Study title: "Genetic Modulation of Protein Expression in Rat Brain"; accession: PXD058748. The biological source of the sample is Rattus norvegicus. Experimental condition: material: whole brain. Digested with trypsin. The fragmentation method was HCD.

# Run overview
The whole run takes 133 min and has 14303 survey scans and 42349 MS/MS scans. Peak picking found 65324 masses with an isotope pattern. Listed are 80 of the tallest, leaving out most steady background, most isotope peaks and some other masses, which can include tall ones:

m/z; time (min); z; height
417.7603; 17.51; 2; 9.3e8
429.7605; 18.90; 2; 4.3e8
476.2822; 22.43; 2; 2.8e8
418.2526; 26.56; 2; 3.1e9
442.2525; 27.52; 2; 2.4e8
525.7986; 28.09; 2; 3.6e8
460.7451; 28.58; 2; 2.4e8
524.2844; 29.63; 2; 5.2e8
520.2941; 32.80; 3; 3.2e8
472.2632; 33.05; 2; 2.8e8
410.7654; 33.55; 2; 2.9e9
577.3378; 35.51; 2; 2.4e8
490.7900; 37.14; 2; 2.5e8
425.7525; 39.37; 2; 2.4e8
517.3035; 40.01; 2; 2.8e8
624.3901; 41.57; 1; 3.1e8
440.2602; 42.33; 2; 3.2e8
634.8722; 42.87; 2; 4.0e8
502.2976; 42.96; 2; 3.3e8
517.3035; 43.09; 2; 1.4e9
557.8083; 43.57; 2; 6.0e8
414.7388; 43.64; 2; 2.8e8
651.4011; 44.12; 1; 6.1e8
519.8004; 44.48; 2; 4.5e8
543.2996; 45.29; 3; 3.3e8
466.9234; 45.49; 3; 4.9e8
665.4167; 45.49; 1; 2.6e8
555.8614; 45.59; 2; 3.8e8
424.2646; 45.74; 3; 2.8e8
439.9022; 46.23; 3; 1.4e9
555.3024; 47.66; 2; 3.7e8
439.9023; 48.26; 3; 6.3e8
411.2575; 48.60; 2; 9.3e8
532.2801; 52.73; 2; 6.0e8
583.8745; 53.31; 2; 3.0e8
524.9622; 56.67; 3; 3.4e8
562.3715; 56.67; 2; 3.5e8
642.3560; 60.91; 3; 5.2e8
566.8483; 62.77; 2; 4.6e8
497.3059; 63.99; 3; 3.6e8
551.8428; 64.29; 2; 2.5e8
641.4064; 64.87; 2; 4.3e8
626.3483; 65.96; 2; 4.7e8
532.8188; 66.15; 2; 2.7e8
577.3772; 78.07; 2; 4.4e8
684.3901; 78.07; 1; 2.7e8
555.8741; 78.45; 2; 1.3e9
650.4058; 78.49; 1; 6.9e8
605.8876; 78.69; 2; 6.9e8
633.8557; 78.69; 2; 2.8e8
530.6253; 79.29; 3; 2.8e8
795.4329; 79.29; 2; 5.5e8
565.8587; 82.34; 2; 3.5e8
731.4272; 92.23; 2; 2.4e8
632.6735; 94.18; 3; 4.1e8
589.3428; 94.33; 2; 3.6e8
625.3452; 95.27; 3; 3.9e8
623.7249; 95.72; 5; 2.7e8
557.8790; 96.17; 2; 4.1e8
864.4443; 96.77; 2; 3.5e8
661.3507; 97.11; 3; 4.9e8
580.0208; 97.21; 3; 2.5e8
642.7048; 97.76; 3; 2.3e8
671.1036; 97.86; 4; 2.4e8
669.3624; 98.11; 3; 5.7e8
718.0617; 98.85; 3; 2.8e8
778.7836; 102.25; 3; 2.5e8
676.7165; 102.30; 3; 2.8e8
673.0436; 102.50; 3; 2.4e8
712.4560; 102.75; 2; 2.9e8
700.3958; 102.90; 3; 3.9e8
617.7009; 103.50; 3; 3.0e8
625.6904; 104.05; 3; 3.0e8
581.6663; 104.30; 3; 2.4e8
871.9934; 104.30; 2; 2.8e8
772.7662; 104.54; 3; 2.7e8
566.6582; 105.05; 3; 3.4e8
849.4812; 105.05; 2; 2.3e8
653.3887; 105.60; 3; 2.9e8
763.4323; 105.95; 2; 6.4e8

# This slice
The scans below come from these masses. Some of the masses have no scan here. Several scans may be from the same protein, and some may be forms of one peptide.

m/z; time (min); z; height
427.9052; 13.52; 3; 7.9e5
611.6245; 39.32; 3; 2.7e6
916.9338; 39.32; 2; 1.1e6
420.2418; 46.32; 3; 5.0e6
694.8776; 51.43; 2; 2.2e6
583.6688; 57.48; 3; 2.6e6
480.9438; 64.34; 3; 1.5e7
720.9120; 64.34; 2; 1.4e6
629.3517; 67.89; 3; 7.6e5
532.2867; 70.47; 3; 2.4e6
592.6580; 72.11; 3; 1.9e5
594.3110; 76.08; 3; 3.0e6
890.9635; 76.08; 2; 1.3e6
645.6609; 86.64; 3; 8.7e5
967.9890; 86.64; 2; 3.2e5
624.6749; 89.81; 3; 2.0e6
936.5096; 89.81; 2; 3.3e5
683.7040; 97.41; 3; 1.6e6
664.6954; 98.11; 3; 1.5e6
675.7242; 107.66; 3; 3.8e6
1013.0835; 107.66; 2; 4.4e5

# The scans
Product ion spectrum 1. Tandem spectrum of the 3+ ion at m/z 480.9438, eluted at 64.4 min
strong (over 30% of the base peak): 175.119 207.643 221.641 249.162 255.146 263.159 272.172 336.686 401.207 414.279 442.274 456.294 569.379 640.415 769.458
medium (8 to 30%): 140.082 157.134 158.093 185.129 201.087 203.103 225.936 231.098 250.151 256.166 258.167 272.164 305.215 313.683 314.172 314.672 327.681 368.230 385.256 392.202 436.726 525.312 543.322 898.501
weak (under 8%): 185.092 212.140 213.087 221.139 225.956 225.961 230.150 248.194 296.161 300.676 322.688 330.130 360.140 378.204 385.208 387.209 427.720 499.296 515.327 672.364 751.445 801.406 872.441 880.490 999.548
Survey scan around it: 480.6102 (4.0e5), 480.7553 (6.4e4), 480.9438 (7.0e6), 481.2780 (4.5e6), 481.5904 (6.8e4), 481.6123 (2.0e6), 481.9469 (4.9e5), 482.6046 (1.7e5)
Leading candidate: (tmtpro)-HTEEALALPR - very strong
Fragment ions: 175.119 [y_1], 272.172 [y_2], 385.256 [y_3], 456.294 [y_4], 569.379 [y_5], 640.415 [y_6], 769.458 [y_7], 898.501 [y_8], 999.548 [y_9], 442.274 [b_1], 221.641 [b_1^2], 543.322 [b_2], 272.164 [b_2^2], 672.364 [b_3], 336.686 [b_3^2], 801.406 [b_4], 401.207 [b_4^2], 872.441 [b_5], 436.726 [b_5^2], 158.093 [y_1-NH3], 255.146 [y_2-NH3], 368.230 [y_3-NH3], 751.445 [y_7-H2O], 880.490 [y_8-H2O], 525.312 [b_2-H2O], 263.159 [b_2-H2O^2], 327.681 [b_3-H2O^2], 392.202 [b_4-H2O^2], 427.720 [b_5-H2O^2], 414.279 [a_1], 515.327 [a_2], 157.134 [int AL-CO], 185.129 [int AL], 201.087 [int EA], 203.103 [int TE-CO], 213.087 [int TE-H2O], 231.098 [int TE], 256.166 [int ALA], 296.161 [int EAL-H2O], 314.172 [int EAL], 330.130 [int EEA], 360.140 [int TEE], 385.208 [int EALA], 305.215 [tag ion]

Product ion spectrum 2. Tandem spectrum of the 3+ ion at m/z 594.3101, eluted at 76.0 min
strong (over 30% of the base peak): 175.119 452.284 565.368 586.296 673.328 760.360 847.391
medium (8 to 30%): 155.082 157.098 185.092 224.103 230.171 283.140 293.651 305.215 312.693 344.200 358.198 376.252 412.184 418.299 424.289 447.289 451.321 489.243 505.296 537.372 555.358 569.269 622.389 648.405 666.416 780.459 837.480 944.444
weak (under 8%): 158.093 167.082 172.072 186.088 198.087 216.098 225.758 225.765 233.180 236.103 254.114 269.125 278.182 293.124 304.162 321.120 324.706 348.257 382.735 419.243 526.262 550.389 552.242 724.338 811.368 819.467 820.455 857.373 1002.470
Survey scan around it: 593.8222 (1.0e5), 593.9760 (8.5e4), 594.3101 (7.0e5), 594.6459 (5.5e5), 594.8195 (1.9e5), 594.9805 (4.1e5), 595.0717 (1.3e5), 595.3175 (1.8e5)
Leading candidate: (tmtpro)-FLTNGPSSSPGQER - very strong
Fragment ions: 175.119 [y_1], 304.162 [y_2], 489.243 [y_4], 586.296 [y_5], 293.651 [y_5^2], 673.328 [y_6], 760.360 [y_7], 847.391 [y_8], 944.444 [y_9], 452.284 [b_1], 565.368 [b_2], 666.416 [b_3], 780.459 [b_4], 837.480 [b_5], 158.093 [y_1-NH3], 569.269 [y_5-NH3], 648.405 [b_3-H2O], 819.467 [b_5-H2O], 820.455 [b_5-NH3], 424.289 [a_1], 537.372 [a_2], 155.082 [int GP], 157.098 [int PS-CO], 167.082 [int PS-H2O], 172.072 [int NG], 185.092 [int PS], 186.088 [int GQ], 198.087 [int TN-H2O], 216.098 [int TN], 269.125 [int NGP], 283.140 [int PGQ], 412.184 [int PGQE], 305.215 [tag ion]

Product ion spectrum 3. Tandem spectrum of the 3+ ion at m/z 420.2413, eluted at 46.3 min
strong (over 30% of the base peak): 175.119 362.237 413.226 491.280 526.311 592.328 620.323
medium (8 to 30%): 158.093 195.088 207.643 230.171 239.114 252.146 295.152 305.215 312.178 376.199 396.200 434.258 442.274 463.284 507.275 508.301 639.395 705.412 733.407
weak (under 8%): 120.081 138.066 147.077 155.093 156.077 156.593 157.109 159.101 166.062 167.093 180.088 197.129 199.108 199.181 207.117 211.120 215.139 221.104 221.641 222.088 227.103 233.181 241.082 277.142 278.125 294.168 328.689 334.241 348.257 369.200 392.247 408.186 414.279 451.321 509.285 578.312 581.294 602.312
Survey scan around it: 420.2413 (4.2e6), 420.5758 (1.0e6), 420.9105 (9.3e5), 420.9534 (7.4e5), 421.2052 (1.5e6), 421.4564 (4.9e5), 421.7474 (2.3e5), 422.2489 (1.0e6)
Leading candidate: (tmtpro)-GEELLTHR - very strong
Fragment ions: 175.119 [y_1], 312.178 [y_2], 156.593 [y_2^2], 413.226 [y_3], 207.117 [y_3^2], 526.311 [y_4], 639.395 [y_5], 362.237 [b_1], 491.280 [b_2], 620.323 [b_3], 733.407 [b_4], 157.109 [y_1-H2O], 158.093 [y_1-NH3], 294.168 [y_2-H2O], 295.152 [y_2-NH3], 396.200 [y_3-NH3], 508.301 [y_4-H2O], 509.285 [y_4-NH3], 602.312 [b_3-H2O], 334.241 [a_1], 463.284 [a_2], 592.328 [a_3], 705.412 [a_4], 197.129 [int LT-H2O], 211.120 [int TH-CO], 215.139 [int LT], 221.104 [int TH-H2O], 239.114 [int TH], 305.215 [tag ion]

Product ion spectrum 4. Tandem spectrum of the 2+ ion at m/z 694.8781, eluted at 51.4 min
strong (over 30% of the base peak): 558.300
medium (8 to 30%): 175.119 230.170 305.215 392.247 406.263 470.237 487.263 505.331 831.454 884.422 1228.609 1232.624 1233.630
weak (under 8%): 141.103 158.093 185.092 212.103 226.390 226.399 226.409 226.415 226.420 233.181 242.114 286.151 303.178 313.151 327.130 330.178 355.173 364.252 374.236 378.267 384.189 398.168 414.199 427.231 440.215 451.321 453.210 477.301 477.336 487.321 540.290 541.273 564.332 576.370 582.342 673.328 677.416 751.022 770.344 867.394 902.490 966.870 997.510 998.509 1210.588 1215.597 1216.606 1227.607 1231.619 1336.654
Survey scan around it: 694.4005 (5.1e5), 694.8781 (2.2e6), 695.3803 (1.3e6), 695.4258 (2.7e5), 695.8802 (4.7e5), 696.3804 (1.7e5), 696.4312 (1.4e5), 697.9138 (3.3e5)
Leading candidate: (tmtpro)-SLPNDAPSGAR - very strong
Fragment ions: 175.119 [y_1], 303.178 [y_3], 487.263 [y_5], 558.300 [y_6], 673.328 [y_7], 884.422 [y_9], 997.510 [y_10], 392.247 [b_1], 505.331 [b_2], 831.454 [b_5], 902.490 [b_6], 158.093 [y_1-NH3], 286.151 [y_3-NH3], 470.237 [y_5-NH3], 540.290 [y_6-H2O], 541.273 [y_6-NH3], 770.344 [y_8-NH3], 867.394 [y_9-NH3], 487.321 [b_2-H2O], 364.252 [a_1], 477.336 [a_2], 185.092 [int PS], 212.103 [int PN], 242.114 [int PSG], 313.151 [int APSG], 327.130 [int PND], 398.168 [int PNDA], 440.215 [int LPND], 305.215 [tag ion], 998.509 [y_10+i]

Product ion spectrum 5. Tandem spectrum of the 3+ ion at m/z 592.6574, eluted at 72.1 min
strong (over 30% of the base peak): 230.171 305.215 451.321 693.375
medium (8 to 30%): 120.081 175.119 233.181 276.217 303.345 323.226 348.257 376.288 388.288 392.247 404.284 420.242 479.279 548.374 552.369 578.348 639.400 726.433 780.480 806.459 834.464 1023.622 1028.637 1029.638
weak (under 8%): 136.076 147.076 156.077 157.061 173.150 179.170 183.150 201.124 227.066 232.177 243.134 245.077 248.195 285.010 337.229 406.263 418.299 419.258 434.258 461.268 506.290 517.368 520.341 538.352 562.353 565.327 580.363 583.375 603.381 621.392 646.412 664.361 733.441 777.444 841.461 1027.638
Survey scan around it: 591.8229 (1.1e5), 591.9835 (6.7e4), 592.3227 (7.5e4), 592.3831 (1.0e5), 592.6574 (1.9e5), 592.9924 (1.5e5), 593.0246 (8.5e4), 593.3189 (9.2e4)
Leading candidate: (tmtpro)-SSVDLEDSSTK(tmtpro) - very strong
Fragment ions: 451.321 [y_1], 552.369 [y_2], 639.400 [y_3], 726.433 [y_4], 841.461 [y_5], 392.247 [b_1], 479.279 [b_2], 578.348 [b_3], 693.375 [b_4], 806.459 [b_5], 621.392 [y_3-H2O], 461.268 [b_2-H2O], 227.066 [int ED-H2O], 243.134 [int LE], 245.077 [int ED], 305.215 [tag ion]

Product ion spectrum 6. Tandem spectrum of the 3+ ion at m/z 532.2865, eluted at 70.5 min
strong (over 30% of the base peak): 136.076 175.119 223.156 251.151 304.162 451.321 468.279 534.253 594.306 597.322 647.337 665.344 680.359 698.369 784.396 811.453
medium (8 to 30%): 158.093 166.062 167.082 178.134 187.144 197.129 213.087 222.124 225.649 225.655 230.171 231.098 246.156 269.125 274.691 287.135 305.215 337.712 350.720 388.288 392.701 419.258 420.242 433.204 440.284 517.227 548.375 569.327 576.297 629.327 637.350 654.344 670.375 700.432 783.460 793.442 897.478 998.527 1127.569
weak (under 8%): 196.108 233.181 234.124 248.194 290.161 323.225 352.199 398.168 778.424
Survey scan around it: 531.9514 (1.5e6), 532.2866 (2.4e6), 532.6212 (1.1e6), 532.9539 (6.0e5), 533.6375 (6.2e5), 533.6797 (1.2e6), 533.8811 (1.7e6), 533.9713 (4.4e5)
Leading candidate: (tmtpro)-YETIHLTEER - very strong
Fragment ions: 175.119 [y_1], 304.162 [y_2], 433.204 [y_3], 534.253 [y_4], 647.337 [y_5], 784.396 [y_6], 392.701 [y_6^2], 897.478 [y_7], 998.527 [y_8], 1127.569 [y_9], 468.279 [b_1], 597.322 [b_2], 698.369 [b_3], 811.453 [b_4], 158.093 [y_1-NH3], 287.135 [y_2-NH3], 517.227 [y_4-NH3], 629.327 [y_5-H2O], 680.359 [b_3-H2O], 793.442 [b_4-H2O], 440.284 [a_1], 569.327 [a_2], 670.375 [a_3], 783.460 [a_4], 213.087 [int ET-H2O], 223.156 [int IH-CO], 231.098 [int ET], 251.151 [int IH], 352.199 [int TIH], 136.076 [imm. Y], 305.215 [tag ion]

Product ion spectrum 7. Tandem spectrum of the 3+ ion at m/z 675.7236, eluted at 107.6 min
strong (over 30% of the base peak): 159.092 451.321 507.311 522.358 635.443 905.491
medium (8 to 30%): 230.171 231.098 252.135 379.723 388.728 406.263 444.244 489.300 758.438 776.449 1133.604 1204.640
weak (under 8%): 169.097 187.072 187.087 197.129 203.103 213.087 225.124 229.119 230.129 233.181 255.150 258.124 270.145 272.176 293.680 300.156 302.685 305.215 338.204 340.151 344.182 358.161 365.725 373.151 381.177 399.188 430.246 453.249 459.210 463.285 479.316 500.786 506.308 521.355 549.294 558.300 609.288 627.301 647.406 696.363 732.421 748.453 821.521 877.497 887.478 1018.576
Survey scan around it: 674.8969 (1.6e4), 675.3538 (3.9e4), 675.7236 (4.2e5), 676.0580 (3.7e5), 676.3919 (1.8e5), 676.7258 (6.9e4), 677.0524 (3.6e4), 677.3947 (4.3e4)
Leading candidate: (tmtpro)-TTPATELDAWLAK(tmtpro) - very strong
Fragment ions: 451.321 [y_1], 522.358 [y_2], 635.443 [y_3], 821.521 [y_4], 406.263 [b_1], 507.311 [b_2], 776.449 [b_5], 905.491 [b_6], 1018.576 [b_7], 1133.604 [b_8], 1204.640 [b_9], 489.300 [b_2-H2O], 758.438 [b_5-H2O], 887.478 [b_6-H2O], 479.316 [a_2], 748.453 [a_5], 877.497 [a_6], 169.097 [int PA], 187.072 [int DA], 203.103 [int TE-CO], 213.087 [int TE-H2O], 229.119 [int LD], 230.129 [int AW-CO], 231.098 [int TE], 252.135 [int TPA-H2O], 258.124 [int AW], 270.145 [int TPA], 300.156 [int LDA], 340.151 [int ELD-H2O], 344.182 [int TEL], 358.161 [int ELD], 373.151 [int DAW], 399.188 [int PATE], 459.210 [int TELD], 627.301 [int PATELD], 159.092 [imm. W], 305.215 [tag ion]

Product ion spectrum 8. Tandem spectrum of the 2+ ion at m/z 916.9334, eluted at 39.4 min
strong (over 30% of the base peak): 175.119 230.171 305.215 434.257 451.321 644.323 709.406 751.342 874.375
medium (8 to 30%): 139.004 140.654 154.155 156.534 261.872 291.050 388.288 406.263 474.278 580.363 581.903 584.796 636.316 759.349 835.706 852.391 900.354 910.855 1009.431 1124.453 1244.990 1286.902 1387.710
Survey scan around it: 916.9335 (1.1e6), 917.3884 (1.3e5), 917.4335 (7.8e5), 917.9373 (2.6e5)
Leading candidate: (tmtpro)-ESDDEEDEEK(tmtpro) - very strong
Fragment ions: 451.321 [y_1], 580.363 [y_2], 709.406 [y_3], 434.257 [b_1], 636.316 [b_3], 751.342 [b_4], 1009.431 [b_6], 1124.453 [b_7], 406.263 [a_1], 305.215 [tag ion]

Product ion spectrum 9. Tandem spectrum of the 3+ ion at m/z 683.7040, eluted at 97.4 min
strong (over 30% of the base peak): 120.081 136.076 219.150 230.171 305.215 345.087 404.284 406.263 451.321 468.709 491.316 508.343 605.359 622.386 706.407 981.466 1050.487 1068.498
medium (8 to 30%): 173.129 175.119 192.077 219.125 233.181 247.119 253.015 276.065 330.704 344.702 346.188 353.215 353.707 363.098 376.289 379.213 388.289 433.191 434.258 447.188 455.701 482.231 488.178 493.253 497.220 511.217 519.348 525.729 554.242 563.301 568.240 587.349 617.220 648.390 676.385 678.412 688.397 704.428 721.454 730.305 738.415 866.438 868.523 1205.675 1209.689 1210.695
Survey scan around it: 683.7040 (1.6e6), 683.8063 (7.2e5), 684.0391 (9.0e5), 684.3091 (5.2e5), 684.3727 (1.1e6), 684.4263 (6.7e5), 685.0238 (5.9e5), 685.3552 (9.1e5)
Leading candidate: (tmtpro)-VSNTC(cam)DSIFVNGK(tmtpro) - very strong
Fragment ions: 451.321 [y_1], 508.343 [y_2], 622.386 [y_3], 721.454 [y_4], 868.523 [y_5], 404.284 [b_1], 491.316 [b_2], 605.359 [b_3], 706.407 [b_4], 866.438 [b_5], 981.466 [b_6], 1068.498 [b_7], 704.428 [y_4-NH3], 587.349 [b_3-H2O], 688.397 [b_4-H2O], 1050.487 [b_7-H2O], 376.289 [a_1], 678.412 [a_4], 276.065 [int C(cam)D], 345.087 [int C(cam)DS-H2O], 363.098 [int C(cam)DS], 120.081 [imm. F], 305.215 [tag ion]

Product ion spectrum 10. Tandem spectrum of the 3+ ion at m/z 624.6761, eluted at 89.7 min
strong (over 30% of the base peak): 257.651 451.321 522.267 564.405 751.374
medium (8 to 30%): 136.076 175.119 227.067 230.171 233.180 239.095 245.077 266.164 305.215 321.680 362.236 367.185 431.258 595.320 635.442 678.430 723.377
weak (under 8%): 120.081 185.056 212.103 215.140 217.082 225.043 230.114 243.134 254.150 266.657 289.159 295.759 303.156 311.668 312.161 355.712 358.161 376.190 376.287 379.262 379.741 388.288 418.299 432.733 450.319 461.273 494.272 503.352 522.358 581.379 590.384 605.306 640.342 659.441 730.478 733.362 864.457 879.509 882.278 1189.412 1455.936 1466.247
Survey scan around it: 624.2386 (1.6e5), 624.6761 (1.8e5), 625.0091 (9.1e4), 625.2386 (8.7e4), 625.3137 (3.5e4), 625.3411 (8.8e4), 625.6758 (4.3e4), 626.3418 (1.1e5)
Leading candidate: (tmtpro)-GC(cam)TQLEDEALK(tmtpro) - very strong
Fragment ions: 451.321 [y_1], 564.405 [y_2], 635.442 [y_3], 879.509 [y_5], 362.236 [b_1], 522.267 [b_2], 751.374 [b_4], 864.457 [b_5], 431.258 [y_5-H2O^2], 605.306 [b_3-H2O], 733.362 [b_4-H2O], 494.272 [a_2], 595.320 [a_3], 723.377 [a_4], 212.103 [int TQ-H2O], 215.140 [int LE-CO], 217.082 [int ED-CO], 227.067 [int ED-H2O], 230.114 [int TQ], 243.134 [int LE], 245.077 [int ED], 358.161 [int LED], 305.215 [tag ion]

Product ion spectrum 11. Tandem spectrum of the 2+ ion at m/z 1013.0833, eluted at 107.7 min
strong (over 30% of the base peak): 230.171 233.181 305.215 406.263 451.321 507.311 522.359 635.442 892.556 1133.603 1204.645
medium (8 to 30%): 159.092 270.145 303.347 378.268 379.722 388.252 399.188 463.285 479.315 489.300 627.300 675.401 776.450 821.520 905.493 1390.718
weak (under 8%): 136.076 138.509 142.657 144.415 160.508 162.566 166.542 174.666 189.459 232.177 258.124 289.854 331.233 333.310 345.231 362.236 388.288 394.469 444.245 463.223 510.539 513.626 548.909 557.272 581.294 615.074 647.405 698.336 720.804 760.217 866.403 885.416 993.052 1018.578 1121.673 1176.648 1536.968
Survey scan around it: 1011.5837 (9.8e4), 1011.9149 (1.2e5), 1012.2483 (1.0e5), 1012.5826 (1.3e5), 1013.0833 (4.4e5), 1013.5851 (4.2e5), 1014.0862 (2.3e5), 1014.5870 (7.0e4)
Same neutral mass as scan 7, at another charge and at about the same time. The peaks in common include that scan's b_6, b_7, b_8, b_9, y_1, y_2, y_3 and y_4.
Leading candidate: (tmtpro)-TTPATELDAWLAK(tmtpro) - very strong
Fragment ions: 451.321 [y_1], 522.359 [y_2], 635.442 [y_3], 821.520 [y_4], 892.556 [y_5], 406.263 [b_1], 507.311 [b_2], 675.401 [b_4], 776.450 [b_5], 905.493 [b_6], 1018.578 [b_7], 1133.603 [b_8], 1204.645 [b_9], 1390.718 [b_10], 489.300 [b_2-H2O], 378.268 [a_1], 479.315 [a_2], 647.405 [a_4], 1176.648 [a_9], 258.124 [int AW], 270.145 [int TPA], 399.188 [int PATE], 627.300 [int PATELD], 159.092 [imm. W], 305.215 [tag ion]

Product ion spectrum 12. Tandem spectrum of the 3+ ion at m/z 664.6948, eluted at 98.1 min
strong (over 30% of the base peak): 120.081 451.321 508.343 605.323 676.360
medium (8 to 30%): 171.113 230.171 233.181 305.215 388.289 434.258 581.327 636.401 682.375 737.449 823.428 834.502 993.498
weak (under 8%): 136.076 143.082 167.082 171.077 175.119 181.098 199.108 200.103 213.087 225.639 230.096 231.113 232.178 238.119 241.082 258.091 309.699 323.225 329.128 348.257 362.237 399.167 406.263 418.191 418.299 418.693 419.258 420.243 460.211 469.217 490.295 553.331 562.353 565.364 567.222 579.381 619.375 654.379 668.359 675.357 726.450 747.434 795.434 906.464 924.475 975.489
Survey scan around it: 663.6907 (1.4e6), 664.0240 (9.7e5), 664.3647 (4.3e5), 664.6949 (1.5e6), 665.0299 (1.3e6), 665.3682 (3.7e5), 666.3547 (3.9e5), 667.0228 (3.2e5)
Leading candidate: (tmtpro)-GGADAFTSFPTQGK(tmtpro) - very strong
Fragment ions: 451.321 [y_1], 508.343 [y_2], 636.401 [y_3], 737.449 [y_4], 834.502 [y_5], 362.237 [b_1], 419.258 [b_2], 490.295 [b_3], 605.323 [b_4], 676.360 [b_5], 823.428 [b_6], 924.475 [b_7], 619.375 [y_3-NH3], 906.464 [b_7-H2O], 993.498 [b_8-H2O], 795.434 [a_6], 171.113 [int PT-CO], 181.098 [int PT-H2O], 199.108 [int PT], 120.081 [imm. F], 305.215 [tag ion]

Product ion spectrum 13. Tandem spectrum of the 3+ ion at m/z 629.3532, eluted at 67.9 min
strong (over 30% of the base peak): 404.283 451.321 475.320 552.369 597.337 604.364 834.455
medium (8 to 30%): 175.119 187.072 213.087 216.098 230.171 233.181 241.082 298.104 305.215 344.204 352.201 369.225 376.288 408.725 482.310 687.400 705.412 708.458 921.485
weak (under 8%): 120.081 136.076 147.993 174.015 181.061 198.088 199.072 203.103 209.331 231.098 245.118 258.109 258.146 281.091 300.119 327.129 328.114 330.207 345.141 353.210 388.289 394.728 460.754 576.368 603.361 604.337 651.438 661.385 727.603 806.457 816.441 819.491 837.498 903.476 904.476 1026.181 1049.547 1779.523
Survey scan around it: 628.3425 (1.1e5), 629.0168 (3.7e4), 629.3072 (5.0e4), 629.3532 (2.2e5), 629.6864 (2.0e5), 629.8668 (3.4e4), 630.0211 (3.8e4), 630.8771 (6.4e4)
Leading candidate: (tmtpro)-VAETESQEGVTK(tmtpro) - very strong
Fragment ions: 451.321 [y_1], 552.369 [y_2], 651.438 [y_3], 708.458 [y_4], 837.498 [y_5], 404.283 [b_1], 475.320 [b_2], 604.364 [b_3], 705.412 [b_4], 834.455 [b_5], 921.485 [b_6], 1049.547 [b_7], 819.491 [y_5-H2O], 687.400 [b_4-H2O], 816.441 [b_5-H2O], 903.476 [b_6-H2O], 376.288 [a_1], 576.368 [a_3], 806.457 [a_5], 187.072 [int EG], 198.088 [int SQ-H2O], 203.103 [int ET-CO], 213.087 [int ET-H2O], 216.098 [int SQ], 231.098 [int ET], 258.109 [int QE], 258.146 [int GVT], 327.129 [int ESQ-H2O], 345.141 [int ESQ], 305.215 [tag ion], 904.476 [b_6-H2O+i]

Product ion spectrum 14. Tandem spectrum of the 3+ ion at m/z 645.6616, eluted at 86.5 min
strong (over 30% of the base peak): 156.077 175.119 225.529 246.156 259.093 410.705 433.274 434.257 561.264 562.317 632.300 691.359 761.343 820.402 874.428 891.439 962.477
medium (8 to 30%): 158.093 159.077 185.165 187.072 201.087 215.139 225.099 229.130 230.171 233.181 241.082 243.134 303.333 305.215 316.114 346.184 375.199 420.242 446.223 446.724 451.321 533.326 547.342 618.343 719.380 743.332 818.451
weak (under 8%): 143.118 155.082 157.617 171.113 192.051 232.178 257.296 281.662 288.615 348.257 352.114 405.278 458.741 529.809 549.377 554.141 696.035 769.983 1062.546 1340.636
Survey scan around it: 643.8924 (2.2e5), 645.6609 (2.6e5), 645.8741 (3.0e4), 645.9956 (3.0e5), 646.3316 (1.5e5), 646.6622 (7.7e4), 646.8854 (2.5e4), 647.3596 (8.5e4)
Leading candidate: (tmtpro)-QEEEAAVLEAGEEAR - very strong
Fragment ions: 175.119 [y_1], 246.156 [y_2], 375.199 [y_3], 561.264 [y_5], 632.300 [y_6], 761.343 [y_7], 874.428 [y_8], 433.274 [b_1], 562.317 [b_2], 691.359 [b_3], 820.402 [b_4], 891.439 [b_5], 962.477 [b_6], 158.093 [y_1-NH3], 229.130 [y_2-NH3], 743.332 [y_7-H2O], 405.278 [a_1], 143.118 [int AV-CO], 159.077 [int GE-CO], 171.113 [int AV], 187.072 [int GE], 201.087 [int EA], 215.139 [int LE-CO], 241.082 [int EE-H2O], 243.134 [int LE], 259.093 [int EE], 316.114 [int GEE], 305.215 [tag ion]

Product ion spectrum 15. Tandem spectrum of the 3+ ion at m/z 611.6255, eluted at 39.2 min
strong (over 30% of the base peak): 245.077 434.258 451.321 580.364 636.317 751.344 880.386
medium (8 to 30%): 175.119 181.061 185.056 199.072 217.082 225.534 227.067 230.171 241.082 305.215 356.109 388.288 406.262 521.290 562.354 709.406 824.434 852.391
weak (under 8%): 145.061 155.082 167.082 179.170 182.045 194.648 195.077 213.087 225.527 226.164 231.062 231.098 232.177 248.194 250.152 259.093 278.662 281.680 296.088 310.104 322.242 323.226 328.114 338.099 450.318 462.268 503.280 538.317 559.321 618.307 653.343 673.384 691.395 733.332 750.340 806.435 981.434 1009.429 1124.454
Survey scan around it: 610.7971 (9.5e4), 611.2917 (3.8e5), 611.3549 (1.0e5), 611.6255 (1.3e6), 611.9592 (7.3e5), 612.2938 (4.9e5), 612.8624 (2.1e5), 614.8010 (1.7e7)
The same neutral mass as scan 8, at another charge and at about the same time. Shared peaks include that scan's b_1, b_3, b_4, b_6, b_7, y_1, y_2 and y_3.
Leading candidate: (tmtpro)-ESDDEEDEEK(tmtpro) - very strong
Fragment ions: 451.321 [y_1], 226.164 [y_1^2], 580.364 [y_2], 709.406 [y_3], 824.434 [y_4], 434.258 [b_1], 521.290 [b_2], 636.317 [b_3], 751.344 [b_4], 880.386 [b_5], 1009.429 [b_6], 1124.454 [b_7], 562.354 [y_2-H2O], 281.680 [y_2-H2O^2], 691.395 [y_3-H2O], 503.280 [b_2-H2O], 618.307 [b_3-H2O], 733.332 [b_4-H2O], 406.262 [a_1], 852.391 [a_5], 981.434 [a_6], 217.082 [int DE-CO], 227.067 [int DE-H2O], 231.062 [int DD], 231.098 [int EE-CO], 241.082 [int EE-H2O], 245.077 [int DE], 259.093 [int EE], 305.215 [tag ion]

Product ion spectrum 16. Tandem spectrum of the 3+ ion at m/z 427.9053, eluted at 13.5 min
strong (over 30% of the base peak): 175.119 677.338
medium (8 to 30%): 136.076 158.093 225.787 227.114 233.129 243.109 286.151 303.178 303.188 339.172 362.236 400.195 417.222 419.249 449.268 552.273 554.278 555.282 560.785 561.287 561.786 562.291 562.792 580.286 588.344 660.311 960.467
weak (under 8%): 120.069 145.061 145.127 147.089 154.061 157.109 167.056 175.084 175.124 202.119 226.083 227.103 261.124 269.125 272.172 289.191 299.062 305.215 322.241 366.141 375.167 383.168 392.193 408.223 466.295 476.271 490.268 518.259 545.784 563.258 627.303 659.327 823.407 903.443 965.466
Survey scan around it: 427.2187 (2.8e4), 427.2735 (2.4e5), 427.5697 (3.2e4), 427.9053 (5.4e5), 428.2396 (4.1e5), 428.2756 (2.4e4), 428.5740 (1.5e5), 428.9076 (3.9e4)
Leading candidate: (tmtpro)-GSRPYNQR - very strong
Fragment ions: 175.119 [y_1], 303.178 [y_2], 417.222 [y_3], 580.286 [y_4], 677.338 [y_5], 339.172 [y_5^2], 362.236 [b_1], 449.268 [b_2], 303.188 [b_3^2], 490.268 [b_6^2], 157.109 [y_1-H2O], 158.093 [y_1-NH3], 286.151 [y_2-NH3], 400.195 [y_3-NH3], 563.258 [y_4-NH3], 660.311 [y_5-NH3], 903.443 [y_7-NH3], 588.344 [b_3-NH3], 545.784 [b_7-NH3^2], 233.129 [int PY-CO], 243.109 [int NQ], 261.124 [int PY], 375.167 [int PYN], 136.076 [imm. Y], 305.215 [tag ion]

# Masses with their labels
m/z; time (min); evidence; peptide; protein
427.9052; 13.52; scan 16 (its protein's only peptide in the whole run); (tmtpro)-GSRPYNQR; Pllp (rests on one peptide)
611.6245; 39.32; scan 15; (tmtpro)-ESDDEEDEEK(tmtpro); Tmem132b
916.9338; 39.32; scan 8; (tmtpro)-ESDDEEDEEK(tmtpro); Tmem132b
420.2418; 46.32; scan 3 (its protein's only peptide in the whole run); (tmtpro)-GEELLTHR; Abhd1 (rests on one peptide)
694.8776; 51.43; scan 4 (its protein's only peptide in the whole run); (tmtpro)-SLPNDAPSGAR; Akap6 (rests on one peptide)
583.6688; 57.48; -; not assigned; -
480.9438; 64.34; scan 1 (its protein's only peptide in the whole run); (tmtpro)-HTEEALALPR; Ephx2 (rests on one peptide)
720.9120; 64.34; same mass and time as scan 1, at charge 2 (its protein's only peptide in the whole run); (tmtpro)-HTEEALALPR; Ephx2 (rests on one peptide)
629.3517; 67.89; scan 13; (tmtpro)-VAETESQEGVTK(tmtpro); Bod1l1
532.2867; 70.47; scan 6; (tmtpro)-YETIHLTEER; Adnp
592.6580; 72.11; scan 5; (tmtpro)-SSVDLEDSSTK(tmtpro); Bod1l1
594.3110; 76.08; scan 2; (tmtpro)-FLTNGPSSSPGQER; Myh14
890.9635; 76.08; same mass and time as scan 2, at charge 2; (tmtpro)-FLTNGPSSSPGQER; Myh14
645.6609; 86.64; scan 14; (tmtpro)-QEEEAAVLEAGEEAR; Myh14
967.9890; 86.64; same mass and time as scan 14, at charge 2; (tmtpro)-QEEEAAVLEAGEEAR; Myh14
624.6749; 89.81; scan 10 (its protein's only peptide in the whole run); (tmtpro)-GC(cam)TQLEDEALK(tmtpro); Fbxl20 (rests on one peptide)
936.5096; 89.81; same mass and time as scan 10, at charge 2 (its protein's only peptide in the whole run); (tmtpro)-GC(cam)TQLEDEALK(tmtpro); Fbxl20 (rests on one peptide)
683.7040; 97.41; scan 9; (tmtpro)-VSNTC(cam)DSIFVNGK(tmtpro); Tmem132b
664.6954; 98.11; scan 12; (tmtpro)-GGADAFTSFPTQGK(tmtpro); Tmem132b
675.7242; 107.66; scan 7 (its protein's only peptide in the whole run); (tmtpro)-TTPATELDAWLAK(tmtpro); Bles03 (rests on one peptide)
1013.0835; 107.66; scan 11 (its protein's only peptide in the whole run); (tmtpro)-TTPATELDAWLAK(tmtpro); Bles03 (rests on one peptide)

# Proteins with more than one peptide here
- Scans 2 and 14: 2 peptides of Myosin heavy chain 14 (Myh14, A0A8I6A9A3). These scans cover residues 333-346 and 1442-1456 of its 2041 residues.
- Scans 5 and 13: 2 peptides of Biorientation of chromosomes in cell division 1-like 1 (Bod1l1, M0RC54). These scans cover residues 535-545 and 917-928 of its 3039 residues.
- Scans 8, 9, 12 and 15: 3 peptides of Transmembrane protein 132B (Tmem132b, A0A0G2K3D9). These scans cover residues 478-490, 550-559 and 864-877 of its 1078 residues.